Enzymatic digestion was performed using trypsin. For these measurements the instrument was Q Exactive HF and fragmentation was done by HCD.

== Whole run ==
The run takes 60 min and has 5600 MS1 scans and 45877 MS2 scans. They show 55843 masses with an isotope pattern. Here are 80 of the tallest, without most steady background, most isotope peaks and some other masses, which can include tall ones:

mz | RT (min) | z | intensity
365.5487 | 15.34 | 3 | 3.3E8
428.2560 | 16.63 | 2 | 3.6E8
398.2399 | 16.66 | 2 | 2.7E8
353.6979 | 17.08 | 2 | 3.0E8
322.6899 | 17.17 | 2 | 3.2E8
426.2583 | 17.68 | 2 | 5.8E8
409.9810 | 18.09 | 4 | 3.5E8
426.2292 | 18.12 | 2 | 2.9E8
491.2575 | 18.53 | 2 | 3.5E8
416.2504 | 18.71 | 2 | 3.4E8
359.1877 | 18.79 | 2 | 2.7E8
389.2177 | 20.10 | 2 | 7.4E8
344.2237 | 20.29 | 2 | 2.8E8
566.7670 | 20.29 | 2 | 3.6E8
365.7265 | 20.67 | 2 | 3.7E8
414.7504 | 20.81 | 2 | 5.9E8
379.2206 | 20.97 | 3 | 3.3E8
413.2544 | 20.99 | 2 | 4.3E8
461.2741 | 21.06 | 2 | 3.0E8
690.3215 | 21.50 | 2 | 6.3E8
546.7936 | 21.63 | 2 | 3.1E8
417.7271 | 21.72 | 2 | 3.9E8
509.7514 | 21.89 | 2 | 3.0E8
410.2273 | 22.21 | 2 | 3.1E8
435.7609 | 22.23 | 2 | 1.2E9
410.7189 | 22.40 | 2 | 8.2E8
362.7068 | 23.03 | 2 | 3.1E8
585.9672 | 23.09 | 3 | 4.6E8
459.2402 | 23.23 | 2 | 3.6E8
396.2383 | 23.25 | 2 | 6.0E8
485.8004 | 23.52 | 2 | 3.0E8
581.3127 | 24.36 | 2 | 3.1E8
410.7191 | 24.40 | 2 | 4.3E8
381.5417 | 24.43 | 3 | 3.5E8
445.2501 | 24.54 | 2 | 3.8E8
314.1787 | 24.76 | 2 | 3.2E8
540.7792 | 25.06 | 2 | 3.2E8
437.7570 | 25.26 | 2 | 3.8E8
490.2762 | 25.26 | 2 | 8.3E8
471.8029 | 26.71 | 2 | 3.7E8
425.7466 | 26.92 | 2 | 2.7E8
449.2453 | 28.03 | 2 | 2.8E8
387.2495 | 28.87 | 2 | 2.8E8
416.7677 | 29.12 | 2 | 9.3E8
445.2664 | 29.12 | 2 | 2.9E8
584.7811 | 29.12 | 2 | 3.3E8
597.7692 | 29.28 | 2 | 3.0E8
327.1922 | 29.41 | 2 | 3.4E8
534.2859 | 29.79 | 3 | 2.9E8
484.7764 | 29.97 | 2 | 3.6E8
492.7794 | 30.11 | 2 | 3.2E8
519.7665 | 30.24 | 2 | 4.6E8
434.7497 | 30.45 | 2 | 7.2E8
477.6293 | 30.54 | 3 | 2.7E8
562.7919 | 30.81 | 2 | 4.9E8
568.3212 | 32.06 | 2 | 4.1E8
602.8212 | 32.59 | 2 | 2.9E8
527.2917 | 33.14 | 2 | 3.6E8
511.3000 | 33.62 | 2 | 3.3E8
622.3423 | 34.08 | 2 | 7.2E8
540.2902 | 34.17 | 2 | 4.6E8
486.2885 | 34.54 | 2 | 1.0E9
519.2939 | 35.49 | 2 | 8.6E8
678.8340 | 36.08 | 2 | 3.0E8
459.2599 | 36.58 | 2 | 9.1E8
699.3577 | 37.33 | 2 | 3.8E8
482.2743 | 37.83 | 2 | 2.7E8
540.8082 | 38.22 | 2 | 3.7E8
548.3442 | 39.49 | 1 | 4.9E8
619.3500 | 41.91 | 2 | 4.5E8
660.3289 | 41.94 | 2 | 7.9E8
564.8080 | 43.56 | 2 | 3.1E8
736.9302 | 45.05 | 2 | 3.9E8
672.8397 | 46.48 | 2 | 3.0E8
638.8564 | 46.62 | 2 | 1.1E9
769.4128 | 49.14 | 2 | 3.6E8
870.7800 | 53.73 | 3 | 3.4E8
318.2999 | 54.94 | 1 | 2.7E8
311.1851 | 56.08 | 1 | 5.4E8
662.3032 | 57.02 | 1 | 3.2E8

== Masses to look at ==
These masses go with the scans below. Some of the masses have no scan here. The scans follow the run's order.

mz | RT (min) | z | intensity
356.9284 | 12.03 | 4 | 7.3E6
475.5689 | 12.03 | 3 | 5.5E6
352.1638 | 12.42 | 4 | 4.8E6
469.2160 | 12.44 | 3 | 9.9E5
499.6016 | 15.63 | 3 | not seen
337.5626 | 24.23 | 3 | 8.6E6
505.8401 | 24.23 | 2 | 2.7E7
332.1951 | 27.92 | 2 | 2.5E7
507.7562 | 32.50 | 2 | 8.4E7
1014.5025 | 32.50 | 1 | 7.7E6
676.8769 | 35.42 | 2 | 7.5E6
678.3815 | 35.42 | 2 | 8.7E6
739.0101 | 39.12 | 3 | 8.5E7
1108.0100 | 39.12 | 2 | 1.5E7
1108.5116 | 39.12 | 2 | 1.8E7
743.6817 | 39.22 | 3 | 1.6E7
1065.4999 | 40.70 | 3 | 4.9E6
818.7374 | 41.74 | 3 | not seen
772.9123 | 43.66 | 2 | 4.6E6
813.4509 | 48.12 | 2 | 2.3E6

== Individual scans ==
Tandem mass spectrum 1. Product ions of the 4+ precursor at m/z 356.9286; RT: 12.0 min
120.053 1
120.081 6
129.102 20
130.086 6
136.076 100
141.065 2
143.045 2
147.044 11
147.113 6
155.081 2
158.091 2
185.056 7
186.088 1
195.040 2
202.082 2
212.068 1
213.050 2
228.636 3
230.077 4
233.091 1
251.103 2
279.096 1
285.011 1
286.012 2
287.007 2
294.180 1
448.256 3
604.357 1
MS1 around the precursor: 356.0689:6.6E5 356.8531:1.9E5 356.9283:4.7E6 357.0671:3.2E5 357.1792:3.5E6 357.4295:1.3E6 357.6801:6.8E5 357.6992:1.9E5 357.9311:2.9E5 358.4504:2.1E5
Possible sequences: {"YDNADNKRPGFK": "90%"}
Annotation: imm F (120.081), y1-H2O (129.102), y1-NH3 (130.086), imm Y (136.076), y1 (147.113), internal PG (155.081), internal NA-CO (158.091), internal NA (186.088), internal DN-CO (202.082), internal DN (230.077), a2 (251.103), b2 (279.096), y2 (294.180), y4 (448.256), y5 (604.357)

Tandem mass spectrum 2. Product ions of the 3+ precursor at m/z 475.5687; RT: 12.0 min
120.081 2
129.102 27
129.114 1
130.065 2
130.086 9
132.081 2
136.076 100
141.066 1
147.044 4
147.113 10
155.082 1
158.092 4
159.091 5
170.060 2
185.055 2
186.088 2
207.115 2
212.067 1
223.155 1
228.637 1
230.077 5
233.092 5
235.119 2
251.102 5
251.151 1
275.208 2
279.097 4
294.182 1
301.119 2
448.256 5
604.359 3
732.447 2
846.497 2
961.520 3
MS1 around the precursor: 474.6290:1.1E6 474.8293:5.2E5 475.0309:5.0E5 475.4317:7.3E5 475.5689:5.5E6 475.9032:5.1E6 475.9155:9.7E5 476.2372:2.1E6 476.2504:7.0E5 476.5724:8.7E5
The same neutral mass as scan 1, in a different charge state and at about the same time. Shared peaks include scan 1's b2, y1, y2, y4 and y5.
Possible sequences: {"YDNADNKRPGFK": "99%"}
Annotation: imm F (120.081), y1-H2O (129.102), imm R (129.114), y1-NH3 (130.086), imm Y (136.076), y1 (147.113), internal PG (155.082), internal NA-CO (158.092), internal NA (186.088), internal DN (230.077), a2 (251.102), b2 (279.097), y2 (294.182), y4 (448.256), y5 (604.359), y6 (732.447), y7 (846.497), y8 (961.520)

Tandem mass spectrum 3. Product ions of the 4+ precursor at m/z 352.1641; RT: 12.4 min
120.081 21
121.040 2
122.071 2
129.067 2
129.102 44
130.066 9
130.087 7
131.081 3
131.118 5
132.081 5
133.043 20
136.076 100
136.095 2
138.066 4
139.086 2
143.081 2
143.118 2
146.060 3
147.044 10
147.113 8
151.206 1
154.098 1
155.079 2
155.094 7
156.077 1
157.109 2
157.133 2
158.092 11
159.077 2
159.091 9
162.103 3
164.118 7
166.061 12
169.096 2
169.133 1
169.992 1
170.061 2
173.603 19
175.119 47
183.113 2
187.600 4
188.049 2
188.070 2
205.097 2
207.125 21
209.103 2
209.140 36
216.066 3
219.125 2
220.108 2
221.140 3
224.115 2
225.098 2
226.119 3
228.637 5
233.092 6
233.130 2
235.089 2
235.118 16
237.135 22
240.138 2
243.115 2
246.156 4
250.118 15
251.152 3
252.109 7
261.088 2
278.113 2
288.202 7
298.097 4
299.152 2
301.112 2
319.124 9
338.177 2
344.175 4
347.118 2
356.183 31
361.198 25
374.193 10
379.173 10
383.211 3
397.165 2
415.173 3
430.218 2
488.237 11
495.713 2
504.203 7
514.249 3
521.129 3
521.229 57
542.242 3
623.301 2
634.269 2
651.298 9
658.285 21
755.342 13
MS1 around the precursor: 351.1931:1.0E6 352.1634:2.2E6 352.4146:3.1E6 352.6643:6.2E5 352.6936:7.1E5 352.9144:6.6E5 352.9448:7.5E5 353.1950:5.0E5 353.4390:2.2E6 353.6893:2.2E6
Possible sequences: {"HVHNYPHC[+57.0215]WR": "99%"}
Annotation: imm C(cam) (133.043), imm Y (136.076), y1-H2O (157.109), y1-NH3 (158.092), imm W (159.091), y1 (175.119), b3++ (187.600), internal PH-CO (207.125), a2 (209.140), b2-H2O (219.125), internal HN-CO (224.115), internal PH (235.118), b2 (237.135), internal NY-CO (250.118), internal HN (252.109), internal NY (278.113), internal HC[+57.0215] (298.097), internal C[+57.0215]W-CO (319.124), y2-NH3 (344.175), internal C[+57.0215]W (347.118), b3-H2O (356.183), y2 (361.198), b3 (374.193), internal HNY (415.173), b4 (488.237), y3-NH3 (504.203), y3 (521.229), a5 (623.301), b5-NH3 (634.269), b5 (651.298), y4 (658.285), y5 (755.342)

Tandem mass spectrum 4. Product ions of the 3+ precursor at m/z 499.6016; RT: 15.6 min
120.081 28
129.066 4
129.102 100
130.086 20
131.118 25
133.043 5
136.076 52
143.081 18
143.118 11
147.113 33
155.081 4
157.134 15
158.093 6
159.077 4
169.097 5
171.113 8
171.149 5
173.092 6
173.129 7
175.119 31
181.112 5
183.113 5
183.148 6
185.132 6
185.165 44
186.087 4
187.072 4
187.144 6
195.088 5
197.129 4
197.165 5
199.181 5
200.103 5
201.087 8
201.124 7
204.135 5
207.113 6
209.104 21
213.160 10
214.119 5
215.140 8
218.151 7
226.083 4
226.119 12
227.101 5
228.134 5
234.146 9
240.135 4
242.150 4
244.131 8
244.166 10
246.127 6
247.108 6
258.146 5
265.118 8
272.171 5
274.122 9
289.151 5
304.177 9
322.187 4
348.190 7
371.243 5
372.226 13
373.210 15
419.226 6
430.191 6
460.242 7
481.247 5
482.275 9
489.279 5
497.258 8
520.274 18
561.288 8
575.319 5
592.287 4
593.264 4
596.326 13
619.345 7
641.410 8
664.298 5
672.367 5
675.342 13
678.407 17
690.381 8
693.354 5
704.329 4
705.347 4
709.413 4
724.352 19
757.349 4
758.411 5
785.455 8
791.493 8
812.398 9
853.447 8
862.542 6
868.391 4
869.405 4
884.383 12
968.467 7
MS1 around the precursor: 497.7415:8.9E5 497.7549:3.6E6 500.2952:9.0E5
Possible sequences: {"IVADKDYAVTANSK at M+2": "99%"}
Annotation: y1-H2O (129.102), y1-NH3 (130.086), imm Y (136.076), y1 (147.113), a2 (185.165), b2 (213.160), y2 (234.146), y3 (348.190), y4 (419.226), y5 (520.274), y6 (619.345), y7-H2O (672.367), y7 (690.381), y8 (853.447), y9 (968.467)

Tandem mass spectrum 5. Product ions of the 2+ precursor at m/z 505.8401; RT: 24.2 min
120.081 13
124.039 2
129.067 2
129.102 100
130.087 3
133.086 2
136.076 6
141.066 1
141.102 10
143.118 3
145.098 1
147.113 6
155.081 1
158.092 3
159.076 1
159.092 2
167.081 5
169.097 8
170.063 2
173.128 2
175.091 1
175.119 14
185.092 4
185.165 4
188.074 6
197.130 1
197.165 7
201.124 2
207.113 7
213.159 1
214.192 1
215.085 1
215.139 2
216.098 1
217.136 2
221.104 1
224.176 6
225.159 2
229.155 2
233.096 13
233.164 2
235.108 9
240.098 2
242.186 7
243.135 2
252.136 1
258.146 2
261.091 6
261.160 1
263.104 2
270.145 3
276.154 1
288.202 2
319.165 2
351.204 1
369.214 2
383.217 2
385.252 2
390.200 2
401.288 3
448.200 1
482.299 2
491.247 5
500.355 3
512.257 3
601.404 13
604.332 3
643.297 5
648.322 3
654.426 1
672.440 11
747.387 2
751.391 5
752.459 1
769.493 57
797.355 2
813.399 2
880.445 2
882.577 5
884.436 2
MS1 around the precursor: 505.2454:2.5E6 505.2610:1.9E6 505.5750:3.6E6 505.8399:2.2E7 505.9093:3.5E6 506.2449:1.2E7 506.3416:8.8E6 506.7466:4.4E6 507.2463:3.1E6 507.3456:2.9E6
Possible sequences: {"KLPATVLIR": "99%"}
Annotation: y1-NH3 (158.092), y1 (175.119), b4-NH3++ (197.130), a2 (214.192), b2-H2O (224.176), b2-NH3 (225.159), b2 (242.186), internal PAT-H2O (252.136), internal PAT (270.145), y2 (288.202), internal PATV (369.214), y7++ (385.252), y3 (401.288), internal PATVL (482.299), y4 (500.355), y5 (601.404), y6-H2O (654.426), y6 (672.440), y7-NH3 (752.459), y7 (769.493), y8 (882.577)
Looks chimeric with: MEFLTNEK/2 at m/z 506.24, with y1 (147.113), b2 (261.091), y2 (276.154), y3 (390.200), y4 (491.247), y5 (604.332), y7 (880.445)

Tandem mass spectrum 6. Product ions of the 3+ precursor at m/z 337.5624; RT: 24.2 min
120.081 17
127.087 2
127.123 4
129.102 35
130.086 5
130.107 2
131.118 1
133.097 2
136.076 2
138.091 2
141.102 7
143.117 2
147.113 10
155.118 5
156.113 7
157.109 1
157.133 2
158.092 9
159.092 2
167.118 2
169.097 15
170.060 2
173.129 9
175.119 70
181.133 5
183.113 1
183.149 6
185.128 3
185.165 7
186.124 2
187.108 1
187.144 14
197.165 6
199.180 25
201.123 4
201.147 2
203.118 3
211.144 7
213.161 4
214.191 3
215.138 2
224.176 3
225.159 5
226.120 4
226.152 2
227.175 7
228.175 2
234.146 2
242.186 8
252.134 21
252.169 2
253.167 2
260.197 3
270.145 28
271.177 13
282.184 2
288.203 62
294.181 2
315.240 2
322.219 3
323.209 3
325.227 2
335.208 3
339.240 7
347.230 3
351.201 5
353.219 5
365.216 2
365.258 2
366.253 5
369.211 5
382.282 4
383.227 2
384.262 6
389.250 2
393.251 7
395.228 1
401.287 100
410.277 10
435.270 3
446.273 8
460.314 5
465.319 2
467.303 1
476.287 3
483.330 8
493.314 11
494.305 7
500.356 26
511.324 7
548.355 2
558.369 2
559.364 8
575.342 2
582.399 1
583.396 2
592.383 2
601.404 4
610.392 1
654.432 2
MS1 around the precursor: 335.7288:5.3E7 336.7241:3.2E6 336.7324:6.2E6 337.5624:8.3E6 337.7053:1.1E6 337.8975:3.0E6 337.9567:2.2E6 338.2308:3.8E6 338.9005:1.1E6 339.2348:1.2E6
The same neutral mass as scan 5, in a different charge state and at about the same time. The peaks in common include that scan's b2, y1, y2, y3, y4 and y5.
Possible sequences: {"KLPATVLIR": "99%"}
Annotation: internal PA-CO (141.102), y1-H2O (157.109), y1-NH3 (158.092), internal PA (169.097), internal TV-CO (173.129), y1 (175.119), internal TV-H2O (183.113), internal LP-CO (183.149), internal VL-CO (185.165), internal LI-CO (199.180), internal TV (201.123), y3++ (201.147), internal LP (211.144), internal VL (213.161), a2 (214.191), b2-H2O (224.176), b2-NH3 (225.159), internal LI (227.175), b2 (242.186), internal PAT-H2O (252.134), internal PAT (270.145), y2-NH3 (271.177), internal LPA (282.184), y2 (288.203), b3 (339.240), internal PATV (369.211), a4 (382.282), internal LPAT (383.227), y3-NH3 (384.262), b4-NH3 (393.251), y3 (401.287), b4 (410.277), y4-NH3 (483.330), b5-H2O (493.314), y4 (500.356), b5 (511.324), a6 (582.399), y5-H2O (583.396), b6-H2O (592.383), y5 (601.404), b6 (610.392), y6-H2O (654.432)

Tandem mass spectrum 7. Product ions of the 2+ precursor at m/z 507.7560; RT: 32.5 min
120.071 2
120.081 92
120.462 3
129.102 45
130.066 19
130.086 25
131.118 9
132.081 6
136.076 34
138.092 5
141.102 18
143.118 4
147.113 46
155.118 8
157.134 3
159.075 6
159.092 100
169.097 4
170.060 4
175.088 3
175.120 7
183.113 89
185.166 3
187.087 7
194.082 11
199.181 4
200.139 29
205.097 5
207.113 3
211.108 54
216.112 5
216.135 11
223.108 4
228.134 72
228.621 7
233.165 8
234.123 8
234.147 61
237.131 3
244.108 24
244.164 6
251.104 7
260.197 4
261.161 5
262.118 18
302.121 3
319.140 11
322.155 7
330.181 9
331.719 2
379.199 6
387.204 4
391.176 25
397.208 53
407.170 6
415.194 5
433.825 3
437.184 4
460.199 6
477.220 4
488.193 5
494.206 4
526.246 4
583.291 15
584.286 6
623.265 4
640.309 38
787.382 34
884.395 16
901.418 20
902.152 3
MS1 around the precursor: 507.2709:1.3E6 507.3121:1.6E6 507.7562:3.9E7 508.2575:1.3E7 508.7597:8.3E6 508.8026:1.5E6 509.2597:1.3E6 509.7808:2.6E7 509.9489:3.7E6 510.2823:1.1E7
Possible sequences: {"LNFGWYSK": "99%"}
Annotation: imm F (120.081), y1-H2O (129.102), y1-NH3 (130.086), imm Y (136.076), y1 (147.113), imm W (159.092), a2 (200.139), internal FG (205.097), b2-NH3 (211.108), internal GW-CO (216.112), y2-H2O (216.135), internal YS-CO (223.108), b2 (228.134), internal NF-CO (234.123), y2 (234.147), internal GW (244.108), internal YS (251.104), internal NF (262.118), internal NFG (319.140), y3-H2O (379.199), internal FGW (391.176), y3 (397.208), internal GWY (407.170), b4-NH3 (415.194), internal WYS (437.184), internal GWYS (494.206), y4 (583.291), y5 (640.309), y6 (787.382), y7-NH3 (884.395), y7 (901.418)

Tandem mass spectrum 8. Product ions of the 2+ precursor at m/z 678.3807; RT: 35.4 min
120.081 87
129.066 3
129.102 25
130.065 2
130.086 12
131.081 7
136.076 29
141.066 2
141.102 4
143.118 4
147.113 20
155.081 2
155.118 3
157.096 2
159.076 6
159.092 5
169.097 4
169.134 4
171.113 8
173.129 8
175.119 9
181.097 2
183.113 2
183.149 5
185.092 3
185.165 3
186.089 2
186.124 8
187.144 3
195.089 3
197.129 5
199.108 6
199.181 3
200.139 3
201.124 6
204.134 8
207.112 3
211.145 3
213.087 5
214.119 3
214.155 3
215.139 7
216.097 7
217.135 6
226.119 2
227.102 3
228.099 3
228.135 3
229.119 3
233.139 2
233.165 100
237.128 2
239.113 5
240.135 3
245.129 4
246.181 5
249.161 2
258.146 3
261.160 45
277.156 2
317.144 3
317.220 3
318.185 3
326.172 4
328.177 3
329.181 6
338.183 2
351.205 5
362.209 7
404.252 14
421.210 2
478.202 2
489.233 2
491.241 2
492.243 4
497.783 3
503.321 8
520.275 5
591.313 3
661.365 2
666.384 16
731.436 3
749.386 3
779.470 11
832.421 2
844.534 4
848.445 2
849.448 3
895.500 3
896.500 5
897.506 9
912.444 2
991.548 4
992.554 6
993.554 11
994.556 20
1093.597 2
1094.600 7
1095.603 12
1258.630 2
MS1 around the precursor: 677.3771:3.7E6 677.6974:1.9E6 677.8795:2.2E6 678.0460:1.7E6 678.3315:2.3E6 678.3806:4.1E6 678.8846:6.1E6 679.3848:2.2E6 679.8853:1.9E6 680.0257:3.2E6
Possible sequences: {"FITPDIYVSAVK at M+3": "99%"}
Annotation: imm F (120.081), y1-H2O (129.102), y1-NH3 (130.086), internal SA-CO (131.081), imm Y (136.076), internal SA-H2O (141.066), internal AV-CO (143.118), y1 (147.113), internal SA (159.076), internal AV (171.113), internal TP-H2O (181.097), internal PD-CO (185.092), internal IT-CO (187.144), internal IT-H2O (197.129), internal TP (199.108), internal DI-CO (201.124), internal PD (213.087), internal IT (215.139), internal DI (229.119), a2 (233.165), internal VSA-H2O (240.135), y2 (246.181), internal IY-CO (249.161), internal VSA (258.146), b2 (261.160), internal IY (277.156), y3 (317.220), internal PDI (326.172), b3 (362.209), y4 (404.252), internal YVSA (421.210), internal PDIY (489.233), y5 (503.321), y6 (666.384), y7 (779.470), b7-H2O (832.421), y9 (991.548), y9 iso1 (992.554), y9 iso2 (993.554), y9 iso3 (994.556)

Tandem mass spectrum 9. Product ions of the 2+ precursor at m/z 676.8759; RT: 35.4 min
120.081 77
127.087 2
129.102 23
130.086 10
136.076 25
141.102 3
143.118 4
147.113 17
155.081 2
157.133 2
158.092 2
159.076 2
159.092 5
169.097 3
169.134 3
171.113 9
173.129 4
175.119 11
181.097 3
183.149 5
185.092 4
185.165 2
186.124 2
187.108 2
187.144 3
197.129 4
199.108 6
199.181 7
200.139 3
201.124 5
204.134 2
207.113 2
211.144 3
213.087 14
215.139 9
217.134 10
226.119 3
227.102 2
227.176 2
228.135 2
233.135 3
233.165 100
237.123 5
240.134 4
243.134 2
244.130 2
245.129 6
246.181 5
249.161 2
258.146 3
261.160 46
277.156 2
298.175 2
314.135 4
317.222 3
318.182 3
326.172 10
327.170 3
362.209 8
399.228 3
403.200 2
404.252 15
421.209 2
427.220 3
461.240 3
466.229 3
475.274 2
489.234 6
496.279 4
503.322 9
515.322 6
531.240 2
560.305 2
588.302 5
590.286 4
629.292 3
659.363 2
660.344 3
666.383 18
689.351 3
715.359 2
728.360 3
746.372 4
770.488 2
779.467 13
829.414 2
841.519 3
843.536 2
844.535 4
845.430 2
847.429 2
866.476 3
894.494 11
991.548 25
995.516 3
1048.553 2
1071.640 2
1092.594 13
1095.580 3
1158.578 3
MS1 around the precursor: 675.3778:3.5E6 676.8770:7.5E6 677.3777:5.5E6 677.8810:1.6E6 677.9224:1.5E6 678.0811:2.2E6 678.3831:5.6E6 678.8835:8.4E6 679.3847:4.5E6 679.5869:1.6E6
Possible sequences: {"FITPDIYVSAVK": "99%"}
Annotation: imm F (120.081), y1-H2O (129.102), y1-NH3 (130.086), imm Y (136.076), internal AV-CO (143.118), y1 (147.113), internal SA (159.076), internal VS-H2O (169.097), internal AV (171.113), internal TP-H2O (181.097), internal PD-CO (185.092), internal VS (187.108), internal IT-CO (187.144), internal IT-H2O (197.129), internal TP (199.108), internal PD (213.087), internal IT (215.139), a2 (233.165), internal VSA-H2O (240.134), y2 (246.181), internal IY-CO (249.161), internal VSA (258.146), b2 (261.160), internal IY (277.156), internal TPD (314.135), y3 (317.222), internal PDI (326.172), b3 (362.209), y4 (404.252), internal YVSA (421.209), internal ITPD (427.220), internal PDIY (489.234), y9++ (496.279), y5 (503.322), internal PDIYV (588.302), y6 (666.383), y7 (779.467), y8 (894.494), y9 (991.548), y10 (1092.594)

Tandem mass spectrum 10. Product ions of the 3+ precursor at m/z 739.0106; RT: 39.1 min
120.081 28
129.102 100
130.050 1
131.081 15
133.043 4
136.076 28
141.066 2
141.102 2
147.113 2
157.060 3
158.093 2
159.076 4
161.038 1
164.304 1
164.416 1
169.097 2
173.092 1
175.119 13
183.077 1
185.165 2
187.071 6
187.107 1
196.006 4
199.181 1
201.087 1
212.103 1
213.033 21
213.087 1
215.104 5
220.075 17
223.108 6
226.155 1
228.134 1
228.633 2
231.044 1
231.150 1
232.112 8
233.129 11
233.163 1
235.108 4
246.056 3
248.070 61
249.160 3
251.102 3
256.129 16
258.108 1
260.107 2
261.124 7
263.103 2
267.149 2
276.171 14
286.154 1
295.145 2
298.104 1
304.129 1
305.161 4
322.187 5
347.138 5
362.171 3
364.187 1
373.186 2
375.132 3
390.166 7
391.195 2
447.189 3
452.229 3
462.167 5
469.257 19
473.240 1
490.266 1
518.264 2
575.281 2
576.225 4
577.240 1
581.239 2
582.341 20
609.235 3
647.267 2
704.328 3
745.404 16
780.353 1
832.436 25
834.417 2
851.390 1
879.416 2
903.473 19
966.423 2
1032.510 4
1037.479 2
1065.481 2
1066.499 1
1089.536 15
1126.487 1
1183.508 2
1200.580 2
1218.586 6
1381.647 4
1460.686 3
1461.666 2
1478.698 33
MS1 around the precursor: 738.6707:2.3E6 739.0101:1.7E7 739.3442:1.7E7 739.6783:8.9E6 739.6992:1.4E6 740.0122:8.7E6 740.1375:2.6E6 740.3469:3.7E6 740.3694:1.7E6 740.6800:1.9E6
Possible sequences: {"SC[+57.0215]VDFKPYEGEASYIFFR": "99%"}
Annotation: imm F (120.081), internal AS-CO (131.081), imm C(cam) (133.043), imm Y (136.076), internal AS-H2O (141.066), y1-NH3 (158.093), internal AS (159.076), internal EA-CO (173.092), y1 (175.119), internal EA-H2O (183.077), internal EG (187.071), internal VD-CO (187.107), internal EA (201.087), internal VD (215.104), a2 (220.075), internal SY-CO (223.108), internal KP (226.155), internal C[+57.0215]V-CO (232.112), internal PY-CO (233.129), internal DF-CO (235.108), b2 (248.070), internal SY (251.102), internal GEA (258.108), internal C[+57.0215]V (260.107), internal PY (261.124), internal DF (263.103), internal FF-CO (267.149), internal FK (276.171), internal FF (295.145), y2-NH3 (305.161), y2 (322.187), b3 (347.138), internal VDF (362.171), internal SYI (364.187), internal C[+57.0215]VD (375.132), internal PYE (390.166), internal DFK (391.195), internal PYEG (447.189), y3-NH3 (452.229), b4 (462.167), y3 (469.257), internal VDFK (490.266), internal KPYE (518.264), a5 (581.239), y4 (582.341), b5 (609.235), internal PYEGEA (647.267), y5 (745.404), y6 (832.436), y7 (903.473), y8 (1032.510), y9 (1089.536), b9 (1126.487), b10 (1183.508), y10-H2O (1200.580), y10 (1218.586), y11 (1381.647), y12-H2O (1460.686), y12-NH3 (1461.666), y12 (1478.698)

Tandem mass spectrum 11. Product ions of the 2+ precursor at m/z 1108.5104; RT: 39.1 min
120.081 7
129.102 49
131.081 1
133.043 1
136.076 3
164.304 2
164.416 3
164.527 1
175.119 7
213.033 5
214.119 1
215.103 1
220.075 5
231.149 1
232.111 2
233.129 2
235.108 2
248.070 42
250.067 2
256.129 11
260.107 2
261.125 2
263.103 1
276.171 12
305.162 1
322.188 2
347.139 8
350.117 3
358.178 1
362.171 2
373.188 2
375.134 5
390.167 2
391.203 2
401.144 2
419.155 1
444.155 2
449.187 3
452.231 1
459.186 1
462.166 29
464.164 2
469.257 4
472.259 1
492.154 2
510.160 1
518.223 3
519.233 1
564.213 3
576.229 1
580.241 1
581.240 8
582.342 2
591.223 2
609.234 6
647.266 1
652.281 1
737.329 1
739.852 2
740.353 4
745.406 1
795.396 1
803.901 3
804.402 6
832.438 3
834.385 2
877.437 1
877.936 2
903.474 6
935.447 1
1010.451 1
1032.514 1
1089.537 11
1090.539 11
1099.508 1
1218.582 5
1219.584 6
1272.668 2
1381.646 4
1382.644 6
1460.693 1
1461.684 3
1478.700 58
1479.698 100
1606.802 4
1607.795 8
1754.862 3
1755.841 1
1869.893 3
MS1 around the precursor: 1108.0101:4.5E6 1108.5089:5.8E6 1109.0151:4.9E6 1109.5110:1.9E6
Possible sequences: {"SC[+57.0215]VDFKPYEGEASYIFFR at M+1": "99%"}
Annotation: imm F (120.081), imm C(cam) (133.043), imm Y (136.076), y1 (175.119), internal VD (215.103), a2 (220.075), internal C[+57.0215]V-CO (232.111), internal PY-CO (233.129), internal DF-CO (235.108), b2 (248.070), internal C[+57.0215]V (260.107), internal PY (261.125), internal DF (263.103), internal FK (276.171), y2-NH3 (305.162), y2 (322.188), b3 (347.139), internal VDF (362.171), internal C[+57.0215]VD (375.134), internal PYE (390.167), b4-H2O (444.155), y3-NH3 (452.231), b4 (462.166), y3 (469.257), internal PYEGE (576.229), a5 (581.240), y4 (582.342), b5-H2O (591.223), b5 (609.234), internal PYEGEA (647.266), b6 (737.329), y12++ (739.852), y12++ iso1 (740.353), y5 (745.406), y13++ (803.901), y13++ iso1 (804.402), y6 (832.438), b7 (834.385), y14++ (877.437), y14++ iso1 (877.936), y7 (903.474), y8 (1032.514), y9 (1089.537), y9 iso1 (1090.539), prec-NH3++ (1099.508), y10 (1218.582), y10 iso1 (1219.584), y11 (1381.646), y11 iso1 (1382.644), y12-H2O (1460.693), y12-NH3 (1461.684), y12 (1478.700), y12 iso1 (1479.698), y13 (1606.802), y13 iso1 (1607.795)

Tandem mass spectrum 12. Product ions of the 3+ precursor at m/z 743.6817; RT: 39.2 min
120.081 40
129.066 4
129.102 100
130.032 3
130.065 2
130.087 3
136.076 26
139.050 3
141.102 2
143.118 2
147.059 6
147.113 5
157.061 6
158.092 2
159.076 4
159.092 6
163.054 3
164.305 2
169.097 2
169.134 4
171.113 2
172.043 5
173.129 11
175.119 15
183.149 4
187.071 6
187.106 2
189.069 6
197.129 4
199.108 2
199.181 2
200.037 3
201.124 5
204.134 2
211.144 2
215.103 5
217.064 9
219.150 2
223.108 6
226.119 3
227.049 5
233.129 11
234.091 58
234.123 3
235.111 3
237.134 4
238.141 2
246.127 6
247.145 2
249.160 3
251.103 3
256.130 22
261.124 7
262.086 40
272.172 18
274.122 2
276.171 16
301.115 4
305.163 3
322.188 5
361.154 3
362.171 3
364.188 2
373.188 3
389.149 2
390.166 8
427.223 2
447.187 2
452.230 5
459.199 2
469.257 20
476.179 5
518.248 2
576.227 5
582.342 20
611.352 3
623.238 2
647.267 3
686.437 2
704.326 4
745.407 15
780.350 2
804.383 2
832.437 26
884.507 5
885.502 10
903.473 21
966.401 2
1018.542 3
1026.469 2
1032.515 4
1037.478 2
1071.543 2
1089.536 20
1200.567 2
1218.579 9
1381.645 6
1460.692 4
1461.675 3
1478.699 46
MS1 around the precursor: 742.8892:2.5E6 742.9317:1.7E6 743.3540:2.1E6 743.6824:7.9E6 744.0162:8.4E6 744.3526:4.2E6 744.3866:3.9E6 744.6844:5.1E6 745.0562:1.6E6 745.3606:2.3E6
Against scan 10, this peptide measures about 14.01 Da heavier. Recurring here: scan 10's y5, y6, y7, y8, y9, y10, y11 and y12. Shifted by that mass: scan 10's b2 to 262.086, b3 to 361.154, b4 to 476.179.
Possible sequences: {"SC[+71.0371]VDFKPYEGEASYIFFR": "70%"}
Annotation: imm F (120.081), imm Y (136.076), y1-NH3 (158.092), internal AS (159.076), y1 (175.119), internal EG (187.071), internal VD-CO (187.106), internal VD (215.103), internal SY-CO (223.108), internal PY-CO (233.129), a2 (234.091), internal C[+71.0371]V-CO (246.127), internal SY (251.103), internal PY (261.124), b2 (262.086), internal C[+71.0371]V (274.122), internal FK (276.171), y2-NH3 (305.163), y2 (322.188), b3 (361.154), internal VDF (362.171), internal SYI (364.188), internal C[+71.0371]VD (389.149), internal PYE (390.166), internal PYEG (447.187), y3-NH3 (452.230), y3 (469.257), b4 (476.179), internal PYEGE (576.227), y4 (582.342), internal PYEGEA (647.267), y5 (745.407), y6 (832.437), y7 (903.473), y8 (1032.515), y9 (1089.536), y10-H2O (1200.567), y10 (1218.579), y11 (1381.645), y12-H2O (1460.692), y12-NH3 (1461.675), y12 (1478.699)

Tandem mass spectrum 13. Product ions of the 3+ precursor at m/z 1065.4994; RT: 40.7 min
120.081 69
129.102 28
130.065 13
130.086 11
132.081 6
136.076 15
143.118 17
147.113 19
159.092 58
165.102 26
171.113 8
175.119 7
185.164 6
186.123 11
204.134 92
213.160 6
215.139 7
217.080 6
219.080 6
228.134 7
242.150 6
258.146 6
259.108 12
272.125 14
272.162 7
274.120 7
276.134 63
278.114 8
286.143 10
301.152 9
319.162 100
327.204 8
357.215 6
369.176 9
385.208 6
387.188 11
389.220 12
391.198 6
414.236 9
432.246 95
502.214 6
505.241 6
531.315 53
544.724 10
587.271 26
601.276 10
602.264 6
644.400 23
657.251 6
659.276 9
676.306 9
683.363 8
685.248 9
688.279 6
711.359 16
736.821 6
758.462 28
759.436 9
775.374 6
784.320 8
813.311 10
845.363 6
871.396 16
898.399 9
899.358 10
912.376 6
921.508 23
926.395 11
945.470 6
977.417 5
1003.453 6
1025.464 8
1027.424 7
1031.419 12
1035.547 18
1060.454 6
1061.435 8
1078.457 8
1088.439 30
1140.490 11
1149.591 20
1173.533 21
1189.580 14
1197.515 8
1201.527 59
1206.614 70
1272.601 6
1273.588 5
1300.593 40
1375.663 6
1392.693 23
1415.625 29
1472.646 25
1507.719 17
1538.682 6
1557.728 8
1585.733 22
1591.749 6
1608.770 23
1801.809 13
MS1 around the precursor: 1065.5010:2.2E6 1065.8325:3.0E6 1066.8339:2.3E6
Possible sequences: {"FQLQGHC[+57.0215]C[+57.0215]GIVDGITDWGNNYNLVIDGK at M+1": "99%"}
Annotation: imm F (120.081), y1-H2O (129.102), y1-NH3 (130.086), imm Y (136.076), internal GI-CO (143.118), y1 (147.113), imm W (159.092), internal GI (171.113), internal IV-CO (185.164), y2-H2O (186.123), y2 (204.134), internal IV (213.160), internal IT (215.139), internal NL (228.134), internal QL (242.150), b2-NH3 (259.108), internal VDG (272.125), internal GIT (272.162), b2 (276.134), internal NY (278.114), internal DGI (286.143), y3-H2O (301.152), y3 (319.162), internal NLV (327.204), internal GIVD (385.208), internal DGIT (387.188), b3 (389.220), internal YNL (391.198), y4-H2O (414.236), y4 (432.246), internal NYNL (505.241), y5 (531.315), b9++ (544.724), y6 (644.400), a6 (683.363), b6 (711.359), b13++ (736.821), b7 (871.396), y8 (921.508), b8 (1031.419), y9 (1035.547), a9 (1060.454), b9 (1088.439), y10 (1149.591), a10 (1173.533), y11-NH3 (1189.580), b10 (1201.527), y11 (1206.614), a11 (1272.601), b11 (1300.593), y12-NH3 (1375.663), y12 (1392.693), b12 (1415.625), b13 (1472.646), y13 (1507.719), a14 (1557.728), b14 (1585.733), y14-NH3 (1591.749), y14 (1608.770), b16 (1801.809)

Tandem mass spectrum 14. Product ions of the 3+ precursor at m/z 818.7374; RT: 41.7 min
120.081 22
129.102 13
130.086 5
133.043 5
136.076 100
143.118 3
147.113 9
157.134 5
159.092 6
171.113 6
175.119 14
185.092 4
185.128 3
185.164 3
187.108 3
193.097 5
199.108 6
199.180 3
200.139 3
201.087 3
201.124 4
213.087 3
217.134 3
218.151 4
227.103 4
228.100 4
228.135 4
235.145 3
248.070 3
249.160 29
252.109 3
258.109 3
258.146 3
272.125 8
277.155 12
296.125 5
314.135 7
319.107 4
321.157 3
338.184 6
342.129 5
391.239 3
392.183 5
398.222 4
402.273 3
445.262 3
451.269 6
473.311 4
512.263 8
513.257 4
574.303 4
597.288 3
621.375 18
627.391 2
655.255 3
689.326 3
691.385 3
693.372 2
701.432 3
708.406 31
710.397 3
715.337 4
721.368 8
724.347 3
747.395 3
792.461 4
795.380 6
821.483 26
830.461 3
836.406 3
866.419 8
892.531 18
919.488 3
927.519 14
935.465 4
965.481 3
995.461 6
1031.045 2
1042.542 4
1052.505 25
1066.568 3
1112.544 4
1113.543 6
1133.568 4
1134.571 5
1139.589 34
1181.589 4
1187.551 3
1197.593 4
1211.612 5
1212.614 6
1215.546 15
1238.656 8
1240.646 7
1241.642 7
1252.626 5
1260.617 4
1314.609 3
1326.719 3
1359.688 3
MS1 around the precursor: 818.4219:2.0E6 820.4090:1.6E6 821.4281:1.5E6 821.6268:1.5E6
Possible sequences: {"FLHNPDAAEGYVSC[+57.0215]ALSGIIYR at M+1": "99%"}
Annotation: imm F (120.081), imm C(cam) (133.043), imm Y (136.076), internal GI-CO (143.118), internal AL-CO (157.134), internal GI (171.113), y1 (175.119), internal PD-CO (185.092), internal AL (185.128), internal VS (187.108), internal AE (201.087), internal LS (201.124), internal PD (213.087), internal SC[+57.0215] (248.070), internal IY-CO (249.160), internal HN (252.109), internal DAA (258.109), internal LSG (258.146), internal AAE (272.125), internal IY (277.155), internal SC[+57.0215]A (319.107), y2-NH3 (321.157), y2 (338.184), b3 (398.222), y3 (451.269), b4 (512.263), y5 (621.375), y6-NH3 (691.385), y6 (708.406), y13-NH3++ (721.368), b6 (724.347), b7 (795.380), y7 (821.483), b8 (866.419), y8 (892.531), b9 (995.461), y10 (1139.589), a11 (1187.551), b11 (1215.546), y11 (1238.656), b12 (1314.609)

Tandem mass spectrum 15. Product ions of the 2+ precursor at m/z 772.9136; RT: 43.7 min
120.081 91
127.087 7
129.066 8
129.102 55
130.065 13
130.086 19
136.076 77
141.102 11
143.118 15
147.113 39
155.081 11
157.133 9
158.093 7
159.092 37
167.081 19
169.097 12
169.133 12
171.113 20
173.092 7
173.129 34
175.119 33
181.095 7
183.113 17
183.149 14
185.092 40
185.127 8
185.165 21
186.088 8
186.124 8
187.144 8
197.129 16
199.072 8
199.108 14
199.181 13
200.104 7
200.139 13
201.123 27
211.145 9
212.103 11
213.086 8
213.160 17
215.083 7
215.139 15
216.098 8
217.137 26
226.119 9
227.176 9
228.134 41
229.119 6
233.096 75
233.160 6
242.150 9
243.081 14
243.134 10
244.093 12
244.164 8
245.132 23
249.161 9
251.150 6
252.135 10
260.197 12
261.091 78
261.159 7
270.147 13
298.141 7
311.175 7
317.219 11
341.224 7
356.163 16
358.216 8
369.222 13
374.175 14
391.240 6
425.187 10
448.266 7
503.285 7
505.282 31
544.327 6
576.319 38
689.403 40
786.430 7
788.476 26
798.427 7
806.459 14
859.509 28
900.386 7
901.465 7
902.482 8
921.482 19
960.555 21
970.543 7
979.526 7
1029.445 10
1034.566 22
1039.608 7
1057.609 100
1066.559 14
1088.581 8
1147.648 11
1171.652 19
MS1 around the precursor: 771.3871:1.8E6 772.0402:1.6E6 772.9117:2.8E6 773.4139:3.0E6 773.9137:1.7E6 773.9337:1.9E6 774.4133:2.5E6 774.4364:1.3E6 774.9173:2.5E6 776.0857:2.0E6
Possible sequences: {"EMLNPTAVIAGMGLK": "99%"}
Annotation: y1-H2O (129.102), y1-NH3 (130.086), y1 (147.113), a2 (233.096), internal IAG (242.150), b2-H2O (243.081), internal PTA-H2O (252.135), y2 (260.197), b2 (261.091), internal PTA (270.147), y3 (317.219), b3-H2O (356.163), b3 (374.175), y5 (505.282), y6 (576.319), y7 (689.403), y8 (788.476), y9 (859.509), y10 (960.555), y11-H2O (1039.608), y11 (1057.609), y12 (1171.652)

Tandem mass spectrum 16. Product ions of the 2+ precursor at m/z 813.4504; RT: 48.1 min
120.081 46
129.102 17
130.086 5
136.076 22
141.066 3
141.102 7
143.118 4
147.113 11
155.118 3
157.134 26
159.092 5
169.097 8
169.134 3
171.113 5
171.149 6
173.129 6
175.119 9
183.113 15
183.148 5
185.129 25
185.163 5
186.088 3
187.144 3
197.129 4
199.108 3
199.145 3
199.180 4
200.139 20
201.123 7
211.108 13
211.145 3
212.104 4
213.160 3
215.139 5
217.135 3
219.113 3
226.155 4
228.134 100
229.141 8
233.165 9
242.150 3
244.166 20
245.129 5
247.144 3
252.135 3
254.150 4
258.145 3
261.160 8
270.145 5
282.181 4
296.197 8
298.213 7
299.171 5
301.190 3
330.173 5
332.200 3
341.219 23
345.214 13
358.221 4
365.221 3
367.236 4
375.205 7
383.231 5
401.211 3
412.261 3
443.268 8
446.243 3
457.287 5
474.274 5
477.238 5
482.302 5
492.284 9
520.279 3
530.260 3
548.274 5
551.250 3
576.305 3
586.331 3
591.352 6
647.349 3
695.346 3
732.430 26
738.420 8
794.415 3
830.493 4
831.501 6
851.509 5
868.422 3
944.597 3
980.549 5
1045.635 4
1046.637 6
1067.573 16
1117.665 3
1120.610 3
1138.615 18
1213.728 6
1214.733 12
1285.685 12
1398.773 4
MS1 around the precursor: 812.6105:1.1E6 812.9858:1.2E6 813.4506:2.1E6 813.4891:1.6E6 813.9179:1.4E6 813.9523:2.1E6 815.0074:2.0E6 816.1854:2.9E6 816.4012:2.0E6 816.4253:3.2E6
Possible sequences: {"LNLFASEIFVFTPK": "99%"}
Annotation: imm F (120.081), y1-H2O (129.102), y1-NH3 (130.086), y1 (147.113), internal TP-CO (171.113), internal TP (199.108), a2 (200.139), b2-NH3 (211.108), internal FA (219.113), y2-H2O (226.155), b2 (228.134), internal LF-CO (233.165), y2 (244.166), internal FV (247.144), internal LF (261.160), internal LFA (332.200), b3 (341.219), y3 (345.214), internal NLF (375.205), internal NLFA (446.243), y4-H2O (474.274), internal SEIF (477.238), y4 (492.284), y5 (591.352), y6 (738.420), y7 (851.509), y8 (980.549), y9 (1067.573), y10-H2O (1120.610), y10 (1138.615), y11 (1285.685), y12 (1398.773)
Looks chimeric with: AILNPATLVPFLVEK/2 at m/z 812.99, with b2 (185.129), b3 (298.213), y6 (732.430), y7 (831.501), y9 (1045.635), y11 (1213.728)

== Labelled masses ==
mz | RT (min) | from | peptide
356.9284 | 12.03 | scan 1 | YDNADNKRPGFK
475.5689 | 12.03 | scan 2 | YDNADNKRPGFK
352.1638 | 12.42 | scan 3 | HVHNYPHC[+57.0215]WR
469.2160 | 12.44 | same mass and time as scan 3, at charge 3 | HVHNYPHC[+57.0215]WR
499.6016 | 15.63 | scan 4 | IVADKDYAVTANSK at M+2
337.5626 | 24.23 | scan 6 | KLPATVLIR
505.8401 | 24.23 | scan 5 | KLPATVLIR
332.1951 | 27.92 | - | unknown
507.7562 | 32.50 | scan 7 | LNFGWYSK
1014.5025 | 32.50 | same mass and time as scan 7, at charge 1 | LNFGWYSK
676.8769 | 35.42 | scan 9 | FITPDIYVSAVK
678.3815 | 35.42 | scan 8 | FITPDIYVSAVK at M+3
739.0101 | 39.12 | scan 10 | SC[+57.0215]VDFKPYEGEASYIFFR
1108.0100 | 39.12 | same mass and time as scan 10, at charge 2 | SC[+57.0215]VDFKPYEGEASYIFFR
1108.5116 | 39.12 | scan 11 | SC[+57.0215]VDFKPYEGEASYIFFR at M+1
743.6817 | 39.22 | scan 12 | SC[+71.0371]VDFKPYEGEASYIFFR (uncertain)
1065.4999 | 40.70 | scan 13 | FQLQGHC[+57.0215]C[+57.0215]GIVDGITDWGNNYNLVIDGK at M+1
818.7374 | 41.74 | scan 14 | FLHNPDAAEGYVSC[+57.0215]ALSGIIYR at M+1
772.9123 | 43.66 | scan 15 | EMLNPTAVIAGMGLK
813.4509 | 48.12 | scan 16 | LNLFASEIFVFTPK